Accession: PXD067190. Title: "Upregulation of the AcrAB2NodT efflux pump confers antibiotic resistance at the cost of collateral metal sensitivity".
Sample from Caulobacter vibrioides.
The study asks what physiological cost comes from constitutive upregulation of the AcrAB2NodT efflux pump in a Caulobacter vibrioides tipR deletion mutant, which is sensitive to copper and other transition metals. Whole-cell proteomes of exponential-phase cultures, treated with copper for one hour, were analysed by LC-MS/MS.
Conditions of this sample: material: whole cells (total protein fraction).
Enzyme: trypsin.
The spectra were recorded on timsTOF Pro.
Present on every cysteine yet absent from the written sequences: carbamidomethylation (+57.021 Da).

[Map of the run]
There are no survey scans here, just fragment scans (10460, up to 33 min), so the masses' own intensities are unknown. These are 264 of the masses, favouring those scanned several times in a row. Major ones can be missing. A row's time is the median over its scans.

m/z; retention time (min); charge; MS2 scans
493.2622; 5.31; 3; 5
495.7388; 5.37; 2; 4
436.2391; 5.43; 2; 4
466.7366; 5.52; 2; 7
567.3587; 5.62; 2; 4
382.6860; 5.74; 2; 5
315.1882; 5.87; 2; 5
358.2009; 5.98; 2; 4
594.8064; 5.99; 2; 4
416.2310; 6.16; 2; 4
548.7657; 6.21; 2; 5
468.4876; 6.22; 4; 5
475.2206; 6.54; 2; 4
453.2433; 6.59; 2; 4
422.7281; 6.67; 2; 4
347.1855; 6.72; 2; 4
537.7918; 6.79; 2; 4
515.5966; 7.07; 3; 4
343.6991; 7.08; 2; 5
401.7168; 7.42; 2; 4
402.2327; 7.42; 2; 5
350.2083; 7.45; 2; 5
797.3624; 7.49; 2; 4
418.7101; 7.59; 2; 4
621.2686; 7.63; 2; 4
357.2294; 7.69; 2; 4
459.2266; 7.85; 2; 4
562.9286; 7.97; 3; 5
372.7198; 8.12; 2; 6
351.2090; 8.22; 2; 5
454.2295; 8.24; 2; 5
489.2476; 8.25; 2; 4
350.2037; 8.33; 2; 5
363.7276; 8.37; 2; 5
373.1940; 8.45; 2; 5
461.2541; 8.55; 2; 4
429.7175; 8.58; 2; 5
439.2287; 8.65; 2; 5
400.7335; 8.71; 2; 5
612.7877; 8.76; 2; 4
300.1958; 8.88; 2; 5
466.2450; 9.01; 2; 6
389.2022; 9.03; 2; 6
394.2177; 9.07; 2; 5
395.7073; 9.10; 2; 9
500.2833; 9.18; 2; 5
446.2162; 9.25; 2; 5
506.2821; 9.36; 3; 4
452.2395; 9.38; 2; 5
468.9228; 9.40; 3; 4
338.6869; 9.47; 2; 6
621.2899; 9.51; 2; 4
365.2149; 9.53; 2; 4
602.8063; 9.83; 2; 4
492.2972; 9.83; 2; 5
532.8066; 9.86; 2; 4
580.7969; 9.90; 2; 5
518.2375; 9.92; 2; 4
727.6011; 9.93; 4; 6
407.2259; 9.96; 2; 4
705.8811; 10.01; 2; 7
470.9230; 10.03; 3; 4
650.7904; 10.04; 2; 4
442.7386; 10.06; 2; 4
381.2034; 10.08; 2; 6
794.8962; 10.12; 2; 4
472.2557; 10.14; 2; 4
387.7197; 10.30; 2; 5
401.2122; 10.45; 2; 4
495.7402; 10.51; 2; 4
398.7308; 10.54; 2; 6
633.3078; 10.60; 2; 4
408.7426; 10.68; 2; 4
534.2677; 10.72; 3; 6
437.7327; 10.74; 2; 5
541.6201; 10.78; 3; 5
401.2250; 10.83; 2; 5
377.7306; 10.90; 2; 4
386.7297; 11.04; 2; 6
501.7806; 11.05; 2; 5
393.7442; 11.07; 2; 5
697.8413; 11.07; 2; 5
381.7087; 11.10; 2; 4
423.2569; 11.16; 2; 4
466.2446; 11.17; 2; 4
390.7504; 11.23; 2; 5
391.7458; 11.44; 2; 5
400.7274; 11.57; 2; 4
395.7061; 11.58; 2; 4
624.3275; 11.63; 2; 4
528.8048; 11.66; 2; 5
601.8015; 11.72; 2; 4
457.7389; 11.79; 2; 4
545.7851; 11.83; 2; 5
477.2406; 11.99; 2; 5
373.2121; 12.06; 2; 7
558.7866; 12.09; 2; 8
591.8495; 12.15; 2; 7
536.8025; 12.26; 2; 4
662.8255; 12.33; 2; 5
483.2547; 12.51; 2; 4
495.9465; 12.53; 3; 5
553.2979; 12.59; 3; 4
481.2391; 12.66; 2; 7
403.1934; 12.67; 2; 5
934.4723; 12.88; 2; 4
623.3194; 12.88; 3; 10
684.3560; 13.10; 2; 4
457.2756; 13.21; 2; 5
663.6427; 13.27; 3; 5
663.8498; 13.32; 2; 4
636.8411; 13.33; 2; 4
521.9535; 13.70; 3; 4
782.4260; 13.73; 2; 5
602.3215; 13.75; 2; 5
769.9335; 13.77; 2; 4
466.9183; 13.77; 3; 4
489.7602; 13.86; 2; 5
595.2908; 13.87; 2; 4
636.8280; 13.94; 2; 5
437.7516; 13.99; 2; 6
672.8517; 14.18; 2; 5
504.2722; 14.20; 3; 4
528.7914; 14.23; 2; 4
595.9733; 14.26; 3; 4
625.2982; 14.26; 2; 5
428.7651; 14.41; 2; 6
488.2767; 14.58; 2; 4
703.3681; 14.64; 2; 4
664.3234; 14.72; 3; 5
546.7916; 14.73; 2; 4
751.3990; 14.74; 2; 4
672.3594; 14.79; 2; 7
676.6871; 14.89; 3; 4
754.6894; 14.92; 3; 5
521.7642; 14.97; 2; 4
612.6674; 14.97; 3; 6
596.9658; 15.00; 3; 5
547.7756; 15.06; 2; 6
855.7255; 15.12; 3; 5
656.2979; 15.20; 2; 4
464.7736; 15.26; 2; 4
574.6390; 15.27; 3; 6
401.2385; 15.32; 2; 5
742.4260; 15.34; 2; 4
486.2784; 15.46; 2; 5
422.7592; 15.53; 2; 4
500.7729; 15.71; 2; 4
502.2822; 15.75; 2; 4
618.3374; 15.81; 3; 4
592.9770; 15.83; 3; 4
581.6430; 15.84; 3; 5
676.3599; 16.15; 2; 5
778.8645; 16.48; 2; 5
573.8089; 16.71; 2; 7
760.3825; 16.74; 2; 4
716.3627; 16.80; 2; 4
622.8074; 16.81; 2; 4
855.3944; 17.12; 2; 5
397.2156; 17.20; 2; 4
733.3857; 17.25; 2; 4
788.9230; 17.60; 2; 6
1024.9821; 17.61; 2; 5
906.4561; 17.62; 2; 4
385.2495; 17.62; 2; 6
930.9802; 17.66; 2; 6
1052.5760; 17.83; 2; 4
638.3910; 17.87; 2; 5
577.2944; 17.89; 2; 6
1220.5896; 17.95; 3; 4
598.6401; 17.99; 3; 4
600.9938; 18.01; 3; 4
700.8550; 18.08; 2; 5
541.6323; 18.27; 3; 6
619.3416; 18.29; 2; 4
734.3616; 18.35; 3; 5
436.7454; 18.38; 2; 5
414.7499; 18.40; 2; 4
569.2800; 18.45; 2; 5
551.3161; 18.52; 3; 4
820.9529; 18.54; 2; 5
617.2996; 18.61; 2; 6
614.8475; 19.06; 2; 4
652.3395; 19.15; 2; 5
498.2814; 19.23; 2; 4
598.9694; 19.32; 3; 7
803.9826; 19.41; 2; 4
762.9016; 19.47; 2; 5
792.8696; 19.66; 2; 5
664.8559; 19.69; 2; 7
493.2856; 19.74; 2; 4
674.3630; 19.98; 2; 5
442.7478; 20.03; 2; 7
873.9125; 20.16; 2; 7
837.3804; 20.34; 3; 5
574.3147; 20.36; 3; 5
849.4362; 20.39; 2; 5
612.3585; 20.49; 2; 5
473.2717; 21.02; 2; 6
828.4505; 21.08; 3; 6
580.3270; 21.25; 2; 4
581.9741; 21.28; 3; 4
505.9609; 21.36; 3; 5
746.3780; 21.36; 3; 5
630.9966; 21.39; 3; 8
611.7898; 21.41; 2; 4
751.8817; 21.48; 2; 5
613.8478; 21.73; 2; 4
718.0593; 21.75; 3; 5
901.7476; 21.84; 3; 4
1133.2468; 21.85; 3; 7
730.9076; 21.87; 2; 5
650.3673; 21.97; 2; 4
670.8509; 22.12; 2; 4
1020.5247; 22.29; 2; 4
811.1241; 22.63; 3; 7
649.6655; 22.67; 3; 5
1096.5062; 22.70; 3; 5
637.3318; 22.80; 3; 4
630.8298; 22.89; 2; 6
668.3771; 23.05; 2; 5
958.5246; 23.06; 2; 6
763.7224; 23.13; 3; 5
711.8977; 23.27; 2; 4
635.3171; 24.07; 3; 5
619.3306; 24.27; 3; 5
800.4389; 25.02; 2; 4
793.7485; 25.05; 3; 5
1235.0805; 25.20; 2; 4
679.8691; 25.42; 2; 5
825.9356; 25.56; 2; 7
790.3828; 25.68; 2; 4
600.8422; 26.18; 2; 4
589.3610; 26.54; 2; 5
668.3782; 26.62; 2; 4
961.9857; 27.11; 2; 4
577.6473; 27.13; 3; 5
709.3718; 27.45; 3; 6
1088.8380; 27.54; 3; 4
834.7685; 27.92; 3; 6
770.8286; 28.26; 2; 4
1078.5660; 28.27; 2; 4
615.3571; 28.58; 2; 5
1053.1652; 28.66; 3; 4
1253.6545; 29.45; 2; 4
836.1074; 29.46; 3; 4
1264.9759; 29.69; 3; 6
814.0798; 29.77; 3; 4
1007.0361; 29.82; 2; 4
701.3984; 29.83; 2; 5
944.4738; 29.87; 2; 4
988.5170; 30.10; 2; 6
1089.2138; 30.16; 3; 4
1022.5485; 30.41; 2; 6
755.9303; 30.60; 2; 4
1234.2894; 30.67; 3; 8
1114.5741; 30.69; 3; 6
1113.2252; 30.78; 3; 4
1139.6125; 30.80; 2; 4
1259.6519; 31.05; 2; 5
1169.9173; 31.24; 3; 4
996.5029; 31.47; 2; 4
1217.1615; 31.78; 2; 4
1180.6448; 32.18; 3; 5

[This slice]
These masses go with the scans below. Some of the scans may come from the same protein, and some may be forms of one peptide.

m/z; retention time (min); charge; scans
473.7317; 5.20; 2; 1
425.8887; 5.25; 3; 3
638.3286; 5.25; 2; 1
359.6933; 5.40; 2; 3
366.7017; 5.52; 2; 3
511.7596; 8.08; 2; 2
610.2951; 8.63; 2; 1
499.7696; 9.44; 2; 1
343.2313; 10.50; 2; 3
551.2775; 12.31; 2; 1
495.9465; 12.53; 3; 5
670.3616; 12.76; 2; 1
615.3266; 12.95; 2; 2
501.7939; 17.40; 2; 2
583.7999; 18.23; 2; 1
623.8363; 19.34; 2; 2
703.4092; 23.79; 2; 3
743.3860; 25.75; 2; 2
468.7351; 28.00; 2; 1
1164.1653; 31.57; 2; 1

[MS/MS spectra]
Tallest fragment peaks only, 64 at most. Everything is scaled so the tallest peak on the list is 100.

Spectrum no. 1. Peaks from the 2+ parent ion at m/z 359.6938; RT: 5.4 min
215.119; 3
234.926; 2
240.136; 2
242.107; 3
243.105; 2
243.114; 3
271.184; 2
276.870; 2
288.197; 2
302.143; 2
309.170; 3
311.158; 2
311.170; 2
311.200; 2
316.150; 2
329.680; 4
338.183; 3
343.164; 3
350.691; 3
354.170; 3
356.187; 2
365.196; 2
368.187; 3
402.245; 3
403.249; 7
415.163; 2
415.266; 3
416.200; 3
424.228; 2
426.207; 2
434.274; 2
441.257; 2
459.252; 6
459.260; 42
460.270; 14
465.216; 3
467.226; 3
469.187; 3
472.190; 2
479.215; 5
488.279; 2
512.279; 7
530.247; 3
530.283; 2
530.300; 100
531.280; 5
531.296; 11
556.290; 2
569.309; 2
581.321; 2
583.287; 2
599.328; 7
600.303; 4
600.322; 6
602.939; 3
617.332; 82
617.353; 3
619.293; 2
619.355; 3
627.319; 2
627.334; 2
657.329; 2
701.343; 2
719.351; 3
Peak labels:
mz,ion
402.245,y3
459.260,y4
530.300,y5
617.332,y6
309.170,y6++
441.257,y4-H2O
599.328,y6-H2O
600.303,y6-NH3
350.691,p-H2O++
243.105,internal-AGN
Shortlist:
- TSAGNLR [confident]
Protein: Cold shock protein (cspC, D9HP82)

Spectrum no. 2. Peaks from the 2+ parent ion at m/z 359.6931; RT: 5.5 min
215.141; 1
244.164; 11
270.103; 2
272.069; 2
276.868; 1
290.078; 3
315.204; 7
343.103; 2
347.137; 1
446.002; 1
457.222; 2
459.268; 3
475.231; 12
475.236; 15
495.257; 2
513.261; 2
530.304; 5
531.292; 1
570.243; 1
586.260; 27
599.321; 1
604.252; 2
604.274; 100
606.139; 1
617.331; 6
Same precursor as scan 1 and at about the same time. The peaks in common include that scan's y4, y5 and y6.
Peak labels:
mz,ion
459.268,y4
530.304,y5
617.331,y6
599.321,y6-H2O
Shortlist:
- TSAGNLR [fairly confident]
Protein: Cold shock protein (cspC, D9HP82)

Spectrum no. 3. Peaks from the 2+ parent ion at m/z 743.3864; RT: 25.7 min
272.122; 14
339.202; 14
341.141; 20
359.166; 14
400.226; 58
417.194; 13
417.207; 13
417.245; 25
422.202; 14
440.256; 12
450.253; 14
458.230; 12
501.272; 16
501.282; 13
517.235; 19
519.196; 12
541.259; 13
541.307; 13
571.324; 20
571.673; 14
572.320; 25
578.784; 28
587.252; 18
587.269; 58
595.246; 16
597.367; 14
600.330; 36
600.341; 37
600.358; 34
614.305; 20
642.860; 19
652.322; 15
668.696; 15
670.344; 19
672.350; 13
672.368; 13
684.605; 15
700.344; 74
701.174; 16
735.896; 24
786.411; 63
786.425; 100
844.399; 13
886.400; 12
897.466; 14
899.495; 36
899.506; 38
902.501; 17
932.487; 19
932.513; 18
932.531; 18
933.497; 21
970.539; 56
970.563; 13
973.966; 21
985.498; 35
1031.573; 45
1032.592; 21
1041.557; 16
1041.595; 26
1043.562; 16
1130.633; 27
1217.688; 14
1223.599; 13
Peak labels:
mz,ion
400.226,y4
501.282,y5
600.341,y6
786.425,y7
899.506,y8
450.253,y8++
970.539,y9
1041.595,y10
587.269,b6
700.344,b7
985.498,b9
672.350,a7
272.122,internal-EAA
Shortlist:
- SDLEAALWVTPAGR [confident]
Protein: Acetyl-coenzyme A carboxylase carboxyl transferase subunit beta (accD, Q9A2L5)

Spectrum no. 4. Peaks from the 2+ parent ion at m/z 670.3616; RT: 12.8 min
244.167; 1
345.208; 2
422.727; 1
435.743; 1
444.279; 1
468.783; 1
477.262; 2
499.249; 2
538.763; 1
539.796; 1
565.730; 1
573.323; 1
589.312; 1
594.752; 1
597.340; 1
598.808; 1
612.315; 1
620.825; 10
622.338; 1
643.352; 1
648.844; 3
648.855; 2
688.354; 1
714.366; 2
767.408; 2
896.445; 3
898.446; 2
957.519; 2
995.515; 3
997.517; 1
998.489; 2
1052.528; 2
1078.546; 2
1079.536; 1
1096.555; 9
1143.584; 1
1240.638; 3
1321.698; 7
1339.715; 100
Peak labels:
mz,ion
244.167,y2
345.208,y3
444.279,y4
573.323,y5
688.354,y6
422.727,y7++
957.519,y8
1143.584,y10
1240.638,y11
620.825,y11++
767.408,b7
896.445,b8
995.515,b9
1096.555,b10
612.315,y11-NH3++
1078.546,b10-H2O
1079.536,b10-NH3
1339.715,p
Shortlist:
- VPADLRDEVTPK [confident]
Protein: ATP-dependent protease ATPase subunit HslU (hslU, Q9A238)

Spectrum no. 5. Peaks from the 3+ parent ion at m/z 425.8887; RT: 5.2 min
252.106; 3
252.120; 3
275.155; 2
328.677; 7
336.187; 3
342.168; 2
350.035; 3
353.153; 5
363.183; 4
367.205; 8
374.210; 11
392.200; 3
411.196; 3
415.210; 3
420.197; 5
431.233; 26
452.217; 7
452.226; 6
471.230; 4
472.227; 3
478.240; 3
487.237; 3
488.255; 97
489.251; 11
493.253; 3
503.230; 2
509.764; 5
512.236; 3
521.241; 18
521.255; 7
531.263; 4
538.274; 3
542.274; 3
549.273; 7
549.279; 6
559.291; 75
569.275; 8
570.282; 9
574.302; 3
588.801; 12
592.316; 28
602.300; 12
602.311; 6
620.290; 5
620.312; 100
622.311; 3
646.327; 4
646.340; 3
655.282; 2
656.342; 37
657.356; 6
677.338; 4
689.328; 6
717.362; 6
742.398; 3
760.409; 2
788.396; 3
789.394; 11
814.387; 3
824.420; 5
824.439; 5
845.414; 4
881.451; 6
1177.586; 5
Peak labels:
mz,ion
374.210,y4
431.233,y5
488.255,y6
559.291,y7
656.342,y8
328.677,y8++
824.439,y10
881.451,y11
509.764,y12++
538.274,y13++
588.801,y14++
452.226,b5
549.279,b6
620.312,b7
717.362,b8
788.396,b9
845.414,b10
471.230,y6-NH3
542.274,y7-NH3
531.263,b6-H2O
602.300,b7-H2O
592.316,a7
760.409,a9
252.106,internal-GHG
353.153,internal-TGHG
411.196,internal-PAGGGA
Shortlist:
- VTGHGPAPAGGGAAR [confident]
Protein: Cold shock protein (cspC, D9HP82)

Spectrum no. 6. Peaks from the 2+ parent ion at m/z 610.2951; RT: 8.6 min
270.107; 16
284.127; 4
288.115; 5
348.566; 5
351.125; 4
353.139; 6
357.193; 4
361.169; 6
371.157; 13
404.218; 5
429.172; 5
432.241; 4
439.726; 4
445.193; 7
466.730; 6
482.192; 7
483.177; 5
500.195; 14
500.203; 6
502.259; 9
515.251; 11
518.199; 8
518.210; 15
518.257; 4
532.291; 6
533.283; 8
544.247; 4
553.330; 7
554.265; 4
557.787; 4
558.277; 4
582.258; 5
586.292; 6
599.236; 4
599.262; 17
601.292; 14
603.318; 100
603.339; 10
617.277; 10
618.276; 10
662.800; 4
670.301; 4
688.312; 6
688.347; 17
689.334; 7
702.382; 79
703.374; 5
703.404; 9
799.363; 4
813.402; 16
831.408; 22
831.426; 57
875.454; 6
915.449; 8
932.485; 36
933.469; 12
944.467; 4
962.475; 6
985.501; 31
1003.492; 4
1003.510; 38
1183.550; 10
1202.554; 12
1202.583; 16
Peak labels:
mz,ion
404.218,y3
532.291,y4
603.318,y5
702.382,y6
831.426,y7
932.485,y8
1003.510,y9
502.259,y9++
288.115,b3
518.210,b5
617.277,b6
688.312,b7
515.251,y4-NH3
586.292,y5-NH3
915.449,y8-NH3
985.501,y9-H2O
270.107,b3-H2O
371.157,b4-H2O
500.203,b5-H2O
599.262,b6-H2O
670.301,b7-H2O
601.292,p-H2O++
Shortlist:
- DTATEVAQQTR [confident]
Protein: DUF883 domain-containing protein (CC_3466, Q9A2U0)

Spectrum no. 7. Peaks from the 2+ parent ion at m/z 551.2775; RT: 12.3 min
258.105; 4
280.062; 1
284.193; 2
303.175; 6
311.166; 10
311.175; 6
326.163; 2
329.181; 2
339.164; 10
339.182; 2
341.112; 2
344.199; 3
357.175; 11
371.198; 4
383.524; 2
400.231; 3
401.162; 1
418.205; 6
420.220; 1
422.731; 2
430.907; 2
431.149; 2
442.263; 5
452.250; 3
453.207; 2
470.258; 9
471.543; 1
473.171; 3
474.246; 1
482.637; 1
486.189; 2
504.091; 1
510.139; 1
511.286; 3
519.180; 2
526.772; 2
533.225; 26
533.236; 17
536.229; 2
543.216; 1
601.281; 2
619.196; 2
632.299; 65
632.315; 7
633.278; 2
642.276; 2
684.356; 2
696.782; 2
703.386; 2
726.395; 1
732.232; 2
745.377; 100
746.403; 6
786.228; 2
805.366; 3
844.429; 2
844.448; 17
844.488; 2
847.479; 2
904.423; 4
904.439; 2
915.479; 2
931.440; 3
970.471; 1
Peak labels:
mz,ion
303.175,y3
418.205,y4
533.236,y5
632.299,y6
745.377,y7
844.448,y8
422.731,y8++
915.479,y9
258.105,b3
357.175,b4
470.258,b5
684.356,b7
339.164,b4-H2O
452.250,b5-H2O
329.181,a4
442.263,a5
284.193,internal-AVL
401.162,internal-VDDA
Shortlist:
- EGAVLVDDAGR [confident]
Protein: CDP-alcohol phosphatidyltransferase family protein (CA606_08135, A0A290MYL5)

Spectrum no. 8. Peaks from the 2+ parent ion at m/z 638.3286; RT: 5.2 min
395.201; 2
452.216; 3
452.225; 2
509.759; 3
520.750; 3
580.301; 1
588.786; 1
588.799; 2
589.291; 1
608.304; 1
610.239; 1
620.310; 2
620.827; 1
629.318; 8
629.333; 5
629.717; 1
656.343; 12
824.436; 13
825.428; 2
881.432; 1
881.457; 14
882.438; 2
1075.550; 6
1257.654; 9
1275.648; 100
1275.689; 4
Same neutral mass as scan 5, in a different charge state and at about the same time. Recurring here: that scan's b5, b7, y8, y10, y11, y12++ and y14++.
Peak labels:
mz,ion
656.343,y8
824.436,y10
881.457,y11
509.759,y12++
1075.550,y13
588.799,y14++
395.201,b4
452.225,b5
620.310,b7
629.333,p-H2O++
1275.648,p
Shortlist:
- VTGHGPAPAGGGAAR [fairly confident]
Protein: Cold shock protein (cspC, D9HP82)

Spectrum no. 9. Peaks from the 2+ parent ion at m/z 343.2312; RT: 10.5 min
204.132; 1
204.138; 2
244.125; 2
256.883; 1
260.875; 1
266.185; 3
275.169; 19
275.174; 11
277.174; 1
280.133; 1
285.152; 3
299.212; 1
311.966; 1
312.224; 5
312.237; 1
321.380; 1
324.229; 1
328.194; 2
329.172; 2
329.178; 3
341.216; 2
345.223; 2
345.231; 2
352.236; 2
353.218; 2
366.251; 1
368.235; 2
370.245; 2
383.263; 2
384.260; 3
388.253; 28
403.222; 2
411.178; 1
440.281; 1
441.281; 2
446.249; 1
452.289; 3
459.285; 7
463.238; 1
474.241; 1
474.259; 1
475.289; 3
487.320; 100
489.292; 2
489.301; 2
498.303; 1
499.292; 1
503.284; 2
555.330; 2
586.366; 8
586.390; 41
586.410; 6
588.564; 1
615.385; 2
Peak labels:
mz,ion
204.132,y2
275.174,y3
388.253,y4
487.320,y5
586.390,y6
370.245,y4-H2O
312.224,internal-VVL
341.216,internal-VLAG
383.263,internal-VVLA
Shortlist:
- VVVLAGK [confident]
Protein: Large ribosomal subunit protein uL24 (rplX, Q9A8U2)

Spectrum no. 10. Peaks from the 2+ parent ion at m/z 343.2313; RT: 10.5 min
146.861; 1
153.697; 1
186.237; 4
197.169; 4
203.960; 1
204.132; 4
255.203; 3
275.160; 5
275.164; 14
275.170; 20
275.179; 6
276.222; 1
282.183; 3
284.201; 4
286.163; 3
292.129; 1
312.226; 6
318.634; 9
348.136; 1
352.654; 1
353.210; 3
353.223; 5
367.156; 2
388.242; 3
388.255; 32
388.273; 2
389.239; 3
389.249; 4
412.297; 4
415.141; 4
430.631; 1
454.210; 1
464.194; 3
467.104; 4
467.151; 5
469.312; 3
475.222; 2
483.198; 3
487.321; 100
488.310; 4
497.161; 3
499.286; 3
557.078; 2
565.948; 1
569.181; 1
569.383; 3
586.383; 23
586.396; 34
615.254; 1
The same precursor as scan 9 and at about the same time. Shared peaks include scan 9's y2, y3, y4, y5 and y6.
Peak labels:
mz,ion
204.132,y2
275.170,y3
388.255,y4
487.321,y5
586.396,y6
312.226,internal-VVL
Shortlist:
- VVVLAGK [confident]
Protein: Large ribosomal subunit protein uL24 (rplX, Q9A8U2)

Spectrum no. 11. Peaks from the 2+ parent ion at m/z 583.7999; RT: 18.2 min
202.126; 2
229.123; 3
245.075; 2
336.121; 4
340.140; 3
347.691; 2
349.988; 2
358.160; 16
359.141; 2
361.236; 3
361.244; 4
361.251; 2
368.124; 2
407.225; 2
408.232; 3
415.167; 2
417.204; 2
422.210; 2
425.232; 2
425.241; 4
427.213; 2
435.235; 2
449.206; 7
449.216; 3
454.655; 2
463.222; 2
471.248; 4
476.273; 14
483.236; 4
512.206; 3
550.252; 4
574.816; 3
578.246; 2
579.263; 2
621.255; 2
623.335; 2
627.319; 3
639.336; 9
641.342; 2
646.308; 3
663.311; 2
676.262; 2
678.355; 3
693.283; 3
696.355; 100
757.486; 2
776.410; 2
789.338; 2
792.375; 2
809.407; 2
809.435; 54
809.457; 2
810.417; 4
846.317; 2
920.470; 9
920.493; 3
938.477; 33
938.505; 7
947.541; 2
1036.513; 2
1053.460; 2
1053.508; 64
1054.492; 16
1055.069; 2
Peak labels:
mz,ion
361.244,y3
476.273,y4
639.336,y5
696.355,y6
809.435,y7
938.477,y8
1053.508,y9
229.123,b2
358.160,b3
471.248,b4
678.355,y6-H2O
920.470,y8-H2O
245.075,internal-DE
336.121,internal-GYD
449.206,internal-LGYD
463.222,internal-ELGY
Shortlist:
- IDELGYDITK [confident]
Protein: Biopolymer transporter ExbD (CA606_09530, A0A290MKH3)

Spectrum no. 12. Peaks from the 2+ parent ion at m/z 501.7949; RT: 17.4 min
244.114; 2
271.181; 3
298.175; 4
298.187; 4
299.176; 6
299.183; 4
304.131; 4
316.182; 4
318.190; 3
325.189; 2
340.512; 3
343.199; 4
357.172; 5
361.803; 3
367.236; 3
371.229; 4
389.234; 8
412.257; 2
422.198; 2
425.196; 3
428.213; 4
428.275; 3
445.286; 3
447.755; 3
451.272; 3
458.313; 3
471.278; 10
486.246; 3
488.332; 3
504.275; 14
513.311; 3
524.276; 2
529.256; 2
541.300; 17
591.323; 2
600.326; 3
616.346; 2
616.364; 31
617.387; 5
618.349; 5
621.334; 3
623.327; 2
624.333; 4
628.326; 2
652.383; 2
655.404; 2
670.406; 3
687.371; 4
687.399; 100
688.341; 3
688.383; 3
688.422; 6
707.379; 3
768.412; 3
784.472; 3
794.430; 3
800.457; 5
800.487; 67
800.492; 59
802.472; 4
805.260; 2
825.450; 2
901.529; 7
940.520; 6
Peak labels:
mz,ion
389.234,y3
616.364,y5
687.399,y6
800.487,y7
901.529,y8
451.272,y8++
316.182,b3
371.229,y3-H2O
486.246,y4-NH3
298.175,b3-H2O
357.172,internal-INE
428.213,internal-AINE
Shortlist:
- TTLAINELK [confident]
Protein: Acetyl-coenzyme A carboxylase carboxyl transferase subunit beta (accD, Q9A2L5)

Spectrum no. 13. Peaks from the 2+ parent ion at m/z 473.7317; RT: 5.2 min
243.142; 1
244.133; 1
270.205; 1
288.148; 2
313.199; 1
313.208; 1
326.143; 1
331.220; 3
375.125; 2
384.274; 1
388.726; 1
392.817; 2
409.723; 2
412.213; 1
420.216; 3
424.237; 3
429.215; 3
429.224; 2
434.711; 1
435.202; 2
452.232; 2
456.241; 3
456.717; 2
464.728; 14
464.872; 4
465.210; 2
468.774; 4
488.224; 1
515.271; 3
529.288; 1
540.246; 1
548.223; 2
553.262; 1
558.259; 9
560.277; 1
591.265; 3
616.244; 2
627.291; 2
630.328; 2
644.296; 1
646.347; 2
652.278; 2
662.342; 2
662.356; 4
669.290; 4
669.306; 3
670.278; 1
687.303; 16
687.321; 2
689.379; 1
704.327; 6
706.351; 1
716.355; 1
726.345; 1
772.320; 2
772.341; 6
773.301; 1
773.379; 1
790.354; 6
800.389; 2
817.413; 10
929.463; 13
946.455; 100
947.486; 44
Peak labels:
mz,ion
331.220,y2
288.148,y4++
704.327,y5
817.413,y6
616.244,b5
772.341,b6
313.208,y2-H2O
429.224,y3-NH3
558.259,y4-NH3
687.303,y5-NH3
800.389,y6-NH3
464.728,p-H2O++
946.455,p
Shortlist:
- ELEEDRR [confident]
Protein: Cold shock protein (cspC, D9HP82)

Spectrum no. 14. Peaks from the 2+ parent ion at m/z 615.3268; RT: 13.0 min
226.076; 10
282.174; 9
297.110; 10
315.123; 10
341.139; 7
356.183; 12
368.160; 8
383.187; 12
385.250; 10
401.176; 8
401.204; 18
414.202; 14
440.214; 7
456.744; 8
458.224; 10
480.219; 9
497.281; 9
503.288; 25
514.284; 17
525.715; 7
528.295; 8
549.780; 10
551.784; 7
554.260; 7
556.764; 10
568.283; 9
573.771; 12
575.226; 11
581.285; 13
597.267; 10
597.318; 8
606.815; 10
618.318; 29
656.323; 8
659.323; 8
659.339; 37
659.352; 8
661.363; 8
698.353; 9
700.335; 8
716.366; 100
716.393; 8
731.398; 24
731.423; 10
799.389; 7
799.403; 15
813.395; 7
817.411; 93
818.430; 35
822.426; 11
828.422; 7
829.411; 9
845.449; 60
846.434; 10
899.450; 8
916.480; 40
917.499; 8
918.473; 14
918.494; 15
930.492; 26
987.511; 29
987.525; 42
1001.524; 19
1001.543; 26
Peak labels:
mz,ion
659.352,y7
716.366,y8
817.411,y9
930.492,y10
1001.543,y11
514.284,b5
698.353,y8-H2O
799.403,y9-H2O
456.744,y10-H2O++
549.780,y12-H2O++
606.815,p-NH3++
401.204,internal-DALT
Shortlist:
- LDALTGPGSTAAR [fairly confident]
Protein: ATP-dependent protease ATPase subunit HslU (hslU, Q9A238)

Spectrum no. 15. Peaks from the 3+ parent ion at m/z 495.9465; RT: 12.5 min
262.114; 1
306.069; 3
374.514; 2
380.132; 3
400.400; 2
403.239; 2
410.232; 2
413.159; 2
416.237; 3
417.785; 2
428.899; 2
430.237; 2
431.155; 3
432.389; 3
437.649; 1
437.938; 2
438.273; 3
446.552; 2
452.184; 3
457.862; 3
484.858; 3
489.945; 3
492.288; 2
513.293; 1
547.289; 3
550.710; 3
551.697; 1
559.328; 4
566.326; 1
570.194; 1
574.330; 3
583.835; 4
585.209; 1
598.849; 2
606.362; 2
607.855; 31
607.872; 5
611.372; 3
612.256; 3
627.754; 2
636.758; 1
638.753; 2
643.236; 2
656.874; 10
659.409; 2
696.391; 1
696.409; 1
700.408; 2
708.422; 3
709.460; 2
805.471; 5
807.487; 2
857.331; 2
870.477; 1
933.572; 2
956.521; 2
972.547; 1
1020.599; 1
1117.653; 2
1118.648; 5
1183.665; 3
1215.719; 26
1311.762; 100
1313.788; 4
Peak labels:
mz,ion
708.422,y6
805.471,y7
403.239,y7++
933.572,y8
1020.599,y9
1117.653,y10
559.328,y10++
607.855,y11++
1311.762,y12
598.849,y11-H2O++
430.237,b9-H2O++
489.945,p-H2O+++
Shortlist:
- SSPPPSKPVYVSIK [confident]
Protein: Biopolymer transporter ExbD (CA606_09530, A0A290MKH3)

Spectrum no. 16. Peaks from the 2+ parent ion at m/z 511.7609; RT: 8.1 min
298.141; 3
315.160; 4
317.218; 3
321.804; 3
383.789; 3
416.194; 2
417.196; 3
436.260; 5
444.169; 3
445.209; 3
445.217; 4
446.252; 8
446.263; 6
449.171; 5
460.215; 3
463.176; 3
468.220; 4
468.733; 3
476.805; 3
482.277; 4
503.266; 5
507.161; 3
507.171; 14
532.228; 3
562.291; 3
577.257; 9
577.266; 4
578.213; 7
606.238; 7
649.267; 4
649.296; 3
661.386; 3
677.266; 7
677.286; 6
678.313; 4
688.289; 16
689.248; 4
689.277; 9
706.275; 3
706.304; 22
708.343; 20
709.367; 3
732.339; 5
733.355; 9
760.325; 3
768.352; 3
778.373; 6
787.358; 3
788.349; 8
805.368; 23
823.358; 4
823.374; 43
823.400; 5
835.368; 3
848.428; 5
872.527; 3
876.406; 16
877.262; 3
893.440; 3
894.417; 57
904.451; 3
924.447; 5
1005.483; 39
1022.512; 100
Peak labels:
mz,ion
317.218,y3
446.263,y4
708.343,y6
823.374,y7
894.417,y8
577.266,b5
706.304,b6
805.368,b7
876.406,b8
298.141,b3-NH3
445.209,b4-NH3
688.289,b6-H2O
689.277,b6-NH3
787.358,b7-H2O
788.349,b7-NH3
1022.512,p
507.171,internal-DFDE
Shortlist:
- KADFDEVAK [confident]
Protein: Translation initiation factor IF-3 (infC, Q9A9D9)

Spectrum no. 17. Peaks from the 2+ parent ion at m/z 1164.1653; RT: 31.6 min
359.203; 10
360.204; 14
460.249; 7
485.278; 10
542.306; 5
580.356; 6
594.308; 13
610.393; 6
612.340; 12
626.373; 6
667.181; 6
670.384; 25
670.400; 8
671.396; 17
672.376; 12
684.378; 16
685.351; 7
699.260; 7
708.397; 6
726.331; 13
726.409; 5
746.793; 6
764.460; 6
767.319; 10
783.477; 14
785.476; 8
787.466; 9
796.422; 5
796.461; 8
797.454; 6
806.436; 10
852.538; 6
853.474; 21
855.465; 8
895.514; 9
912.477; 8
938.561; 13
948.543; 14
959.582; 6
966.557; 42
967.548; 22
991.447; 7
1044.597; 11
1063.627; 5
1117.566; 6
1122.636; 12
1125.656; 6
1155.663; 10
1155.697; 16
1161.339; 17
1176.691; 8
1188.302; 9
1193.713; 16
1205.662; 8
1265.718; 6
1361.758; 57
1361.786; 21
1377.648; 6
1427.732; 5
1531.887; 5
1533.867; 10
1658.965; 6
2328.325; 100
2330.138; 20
Peak labels:
mz,ion
359.203,y3
460.249,y4
670.384,y6
783.477,y7
1122.636,y10
1361.786,y13
1531.887,y15
796.461,b8
853.474,b9
966.557,b10
1063.627,b11
672.376,y13-H2O++
708.397,b7-NH3
948.543,b10-H2O
938.561,a10
1155.663,p-NH3++
Shortlist:
- QILLDAAAGLPAAPLEIPLTPSR [fairly confident]
Protein: Peptidase, M20/M25/M40 family (CC_1605, Q9A7W4)

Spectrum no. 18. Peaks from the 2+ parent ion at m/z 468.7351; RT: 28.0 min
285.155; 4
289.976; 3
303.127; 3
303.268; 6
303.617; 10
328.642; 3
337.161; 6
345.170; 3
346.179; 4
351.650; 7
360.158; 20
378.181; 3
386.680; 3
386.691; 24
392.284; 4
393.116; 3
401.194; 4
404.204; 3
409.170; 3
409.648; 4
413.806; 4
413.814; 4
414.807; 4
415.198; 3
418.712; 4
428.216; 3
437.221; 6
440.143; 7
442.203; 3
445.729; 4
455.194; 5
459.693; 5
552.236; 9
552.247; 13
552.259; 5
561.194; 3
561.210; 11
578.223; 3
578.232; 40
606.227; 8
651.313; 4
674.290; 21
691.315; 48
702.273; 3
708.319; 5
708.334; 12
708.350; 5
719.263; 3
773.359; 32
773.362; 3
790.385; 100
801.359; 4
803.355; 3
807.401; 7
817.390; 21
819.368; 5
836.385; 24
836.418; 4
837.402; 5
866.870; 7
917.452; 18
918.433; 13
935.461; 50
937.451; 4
Peak labels: no assignments
Shortlist: unknown

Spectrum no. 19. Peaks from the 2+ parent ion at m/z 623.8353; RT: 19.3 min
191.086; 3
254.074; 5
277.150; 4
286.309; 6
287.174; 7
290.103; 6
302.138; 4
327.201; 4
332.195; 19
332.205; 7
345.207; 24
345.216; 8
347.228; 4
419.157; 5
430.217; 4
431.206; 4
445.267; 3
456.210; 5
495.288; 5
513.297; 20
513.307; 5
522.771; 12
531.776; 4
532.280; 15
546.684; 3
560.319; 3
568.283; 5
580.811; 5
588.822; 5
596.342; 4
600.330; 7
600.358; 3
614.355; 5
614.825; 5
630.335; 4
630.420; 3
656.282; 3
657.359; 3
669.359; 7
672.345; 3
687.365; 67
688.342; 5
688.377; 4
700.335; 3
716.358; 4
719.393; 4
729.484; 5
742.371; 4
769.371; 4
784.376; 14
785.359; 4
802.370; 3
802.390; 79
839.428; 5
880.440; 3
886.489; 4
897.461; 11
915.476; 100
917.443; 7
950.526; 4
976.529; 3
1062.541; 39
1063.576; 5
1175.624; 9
Peak labels:
mz,ion
345.216,y3
513.307,y5
600.330,y6
687.365,y7
802.390,y8
915.476,y9
1062.541,y10
531.776,y10++
1175.624,y11
332.195,b3
327.201,y3-H2O
495.288,y5-H2O
669.359,y7-H2O
784.376,y8-H2O
785.359,y8-NH3
897.461,y9-H2O
522.771,y10-H2O++
716.358,b7-H2O
614.825,p-H2O++
Shortlist:
- ALFLDSSPAPTK [confident]
Protein: 4-hydroxy-tetrahydrodipicolinate synthase (dapA, Q9A900)

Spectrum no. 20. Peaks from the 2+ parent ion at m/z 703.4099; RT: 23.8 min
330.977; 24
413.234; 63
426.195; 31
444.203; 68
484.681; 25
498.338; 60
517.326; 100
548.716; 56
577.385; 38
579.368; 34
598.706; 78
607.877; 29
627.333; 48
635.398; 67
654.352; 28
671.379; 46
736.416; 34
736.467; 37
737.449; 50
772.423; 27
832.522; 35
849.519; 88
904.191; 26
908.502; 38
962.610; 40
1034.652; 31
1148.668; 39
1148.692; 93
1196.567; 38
Peak labels:
mz,ion
498.338,y4
635.398,y5
849.519,y7
962.610,y8
517.326,y9++
1148.668,y10
444.203,b5
426.195,b5-H2O
413.234,internal-DAIL
Shortlist:
- SAVDAILTHPLIR [confident]
Protein: methylmalonate-semialdehyde dehydrogenase (CoA acylating) (mmsA, A0A290ML35)

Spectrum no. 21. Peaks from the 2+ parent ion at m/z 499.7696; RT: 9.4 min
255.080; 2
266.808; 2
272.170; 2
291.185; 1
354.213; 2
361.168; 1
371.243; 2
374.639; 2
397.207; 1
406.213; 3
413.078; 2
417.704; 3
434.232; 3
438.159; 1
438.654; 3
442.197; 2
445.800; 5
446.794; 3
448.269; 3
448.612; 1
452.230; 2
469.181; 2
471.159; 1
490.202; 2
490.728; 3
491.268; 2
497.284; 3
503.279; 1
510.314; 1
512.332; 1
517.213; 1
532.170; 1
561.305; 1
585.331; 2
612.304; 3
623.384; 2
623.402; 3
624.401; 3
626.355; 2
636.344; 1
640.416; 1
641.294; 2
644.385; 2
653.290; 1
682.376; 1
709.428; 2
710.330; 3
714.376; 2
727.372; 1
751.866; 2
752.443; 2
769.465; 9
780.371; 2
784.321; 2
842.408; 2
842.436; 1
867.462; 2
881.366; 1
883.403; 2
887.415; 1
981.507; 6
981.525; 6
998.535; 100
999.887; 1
Peak labels:
mz,ion
272.170,y2
371.243,y3
640.416,y5
769.465,y6
727.372,b6
354.213,y3-NH3
510.314,y4-NH3
623.402,y5-NH3
752.443,y6-NH3
867.462,y7-NH3
434.232,y7-NH3++
491.268,p-NH3++
998.535,p
Shortlist:
- NDEIRVPR [leaning]
Protein: Translation initiation factor IF-3 (infC, Q9A9D9), if the peptide is right

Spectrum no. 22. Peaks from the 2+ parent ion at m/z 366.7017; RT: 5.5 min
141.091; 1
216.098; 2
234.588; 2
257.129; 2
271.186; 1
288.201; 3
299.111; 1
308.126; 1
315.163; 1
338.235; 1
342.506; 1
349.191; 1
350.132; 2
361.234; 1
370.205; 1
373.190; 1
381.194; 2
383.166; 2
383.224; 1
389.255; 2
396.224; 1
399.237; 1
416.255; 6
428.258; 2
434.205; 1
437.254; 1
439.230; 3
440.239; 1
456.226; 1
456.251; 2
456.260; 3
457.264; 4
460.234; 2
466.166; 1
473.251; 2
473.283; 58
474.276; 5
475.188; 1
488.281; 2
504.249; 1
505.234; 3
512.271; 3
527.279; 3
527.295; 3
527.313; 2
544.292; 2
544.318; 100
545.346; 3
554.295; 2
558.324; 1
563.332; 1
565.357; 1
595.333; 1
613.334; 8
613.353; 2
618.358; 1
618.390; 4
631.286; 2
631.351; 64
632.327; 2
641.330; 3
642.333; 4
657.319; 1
Peak labels:
mz,ion
288.201,y2
416.255,y3
473.283,y4
544.318,y5
631.351,y6
399.237,y3-NH3
456.260,y4-NH3
527.295,y5-NH3
613.334,y6-H2O
216.098,internal-SAG
370.205,internal-AGQL
Shortlist:
- TSAGQLR [confident]
Protein: Cold shock protein (cspC, D9HP82)

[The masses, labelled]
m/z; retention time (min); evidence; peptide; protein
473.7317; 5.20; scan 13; ELEEDRR; cspC
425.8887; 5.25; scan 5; VTGHGPAPAGGGAAR; cspC
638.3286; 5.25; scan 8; VTGHGPAPAGGGAAR; cspC
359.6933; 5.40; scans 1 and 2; TSAGNLR; cspC
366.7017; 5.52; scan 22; TSAGQLR; cspC
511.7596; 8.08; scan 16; KADFDEVAK; infC
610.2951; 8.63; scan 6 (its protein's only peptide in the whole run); DTATEVAQQTR; DUF883 domain-containing protein (Q9A2U0) (rests on one peptide)
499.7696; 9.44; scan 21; NDEIRVPR (uncertain); infC, if the peptide is right
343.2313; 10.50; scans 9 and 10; VVVLAGK; rplX
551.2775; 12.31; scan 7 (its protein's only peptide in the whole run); EGAVLVDDAGR; CDP-alcohol phosphatidyltransferase family protein (A0A290MYL5) (rests on one peptide)
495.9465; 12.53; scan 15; SSPPPSKPVYVSIK; Biopolymer transporter ExbD (A0A290MKH3)
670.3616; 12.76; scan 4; VPADLRDEVTPK; hslU
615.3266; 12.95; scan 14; LDALTGPGSTAAR; hslU
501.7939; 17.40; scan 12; TTLAINELK; accD
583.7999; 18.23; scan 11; IDELGYDITK; Biopolymer transporter ExbD (A0A290MKH3)
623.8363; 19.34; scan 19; ALFLDSSPAPTK; dapA
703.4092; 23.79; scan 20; SAVDAILTHPLIR; mmsA
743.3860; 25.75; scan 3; SDLEAALWVTPAGR; accD
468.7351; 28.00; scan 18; no label; -
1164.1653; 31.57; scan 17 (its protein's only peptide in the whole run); QILLDAAAGLPAAPLEIPLTPSR; Peptidase, M20/M25/M40 family (Q9A7W4) (rests on one peptide)

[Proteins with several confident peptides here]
- Scans 1, 2, 5, 8, 13 and 22: 4 peptides of Cold shock protein (cspC, D9HP82). These scans cover residues 51-57, 61-82 and 168-174 of its 176 residues.
- Scans 3 and 12: 2 peptides of Acetyl-coenzyme A carboxylase carboxyl transferase subunit beta (accD, Q9A2L5). These scans cover residues 59-72 and 201-209 of its 307 residues.
- Scans 4 and 14: 2 peptides of ATP-dependent protease ATPase subunit HslU (hslU, Q9A238). These scans cover residues 40-51 and 132-144 of its 430 residues.
- Scans 11 and 15: 2 peptides of Biopolymer transporter ExbD (CA606_09530, A0A290MKH3). These scans cover residues 59-72 and 86-95 of its 144 residues.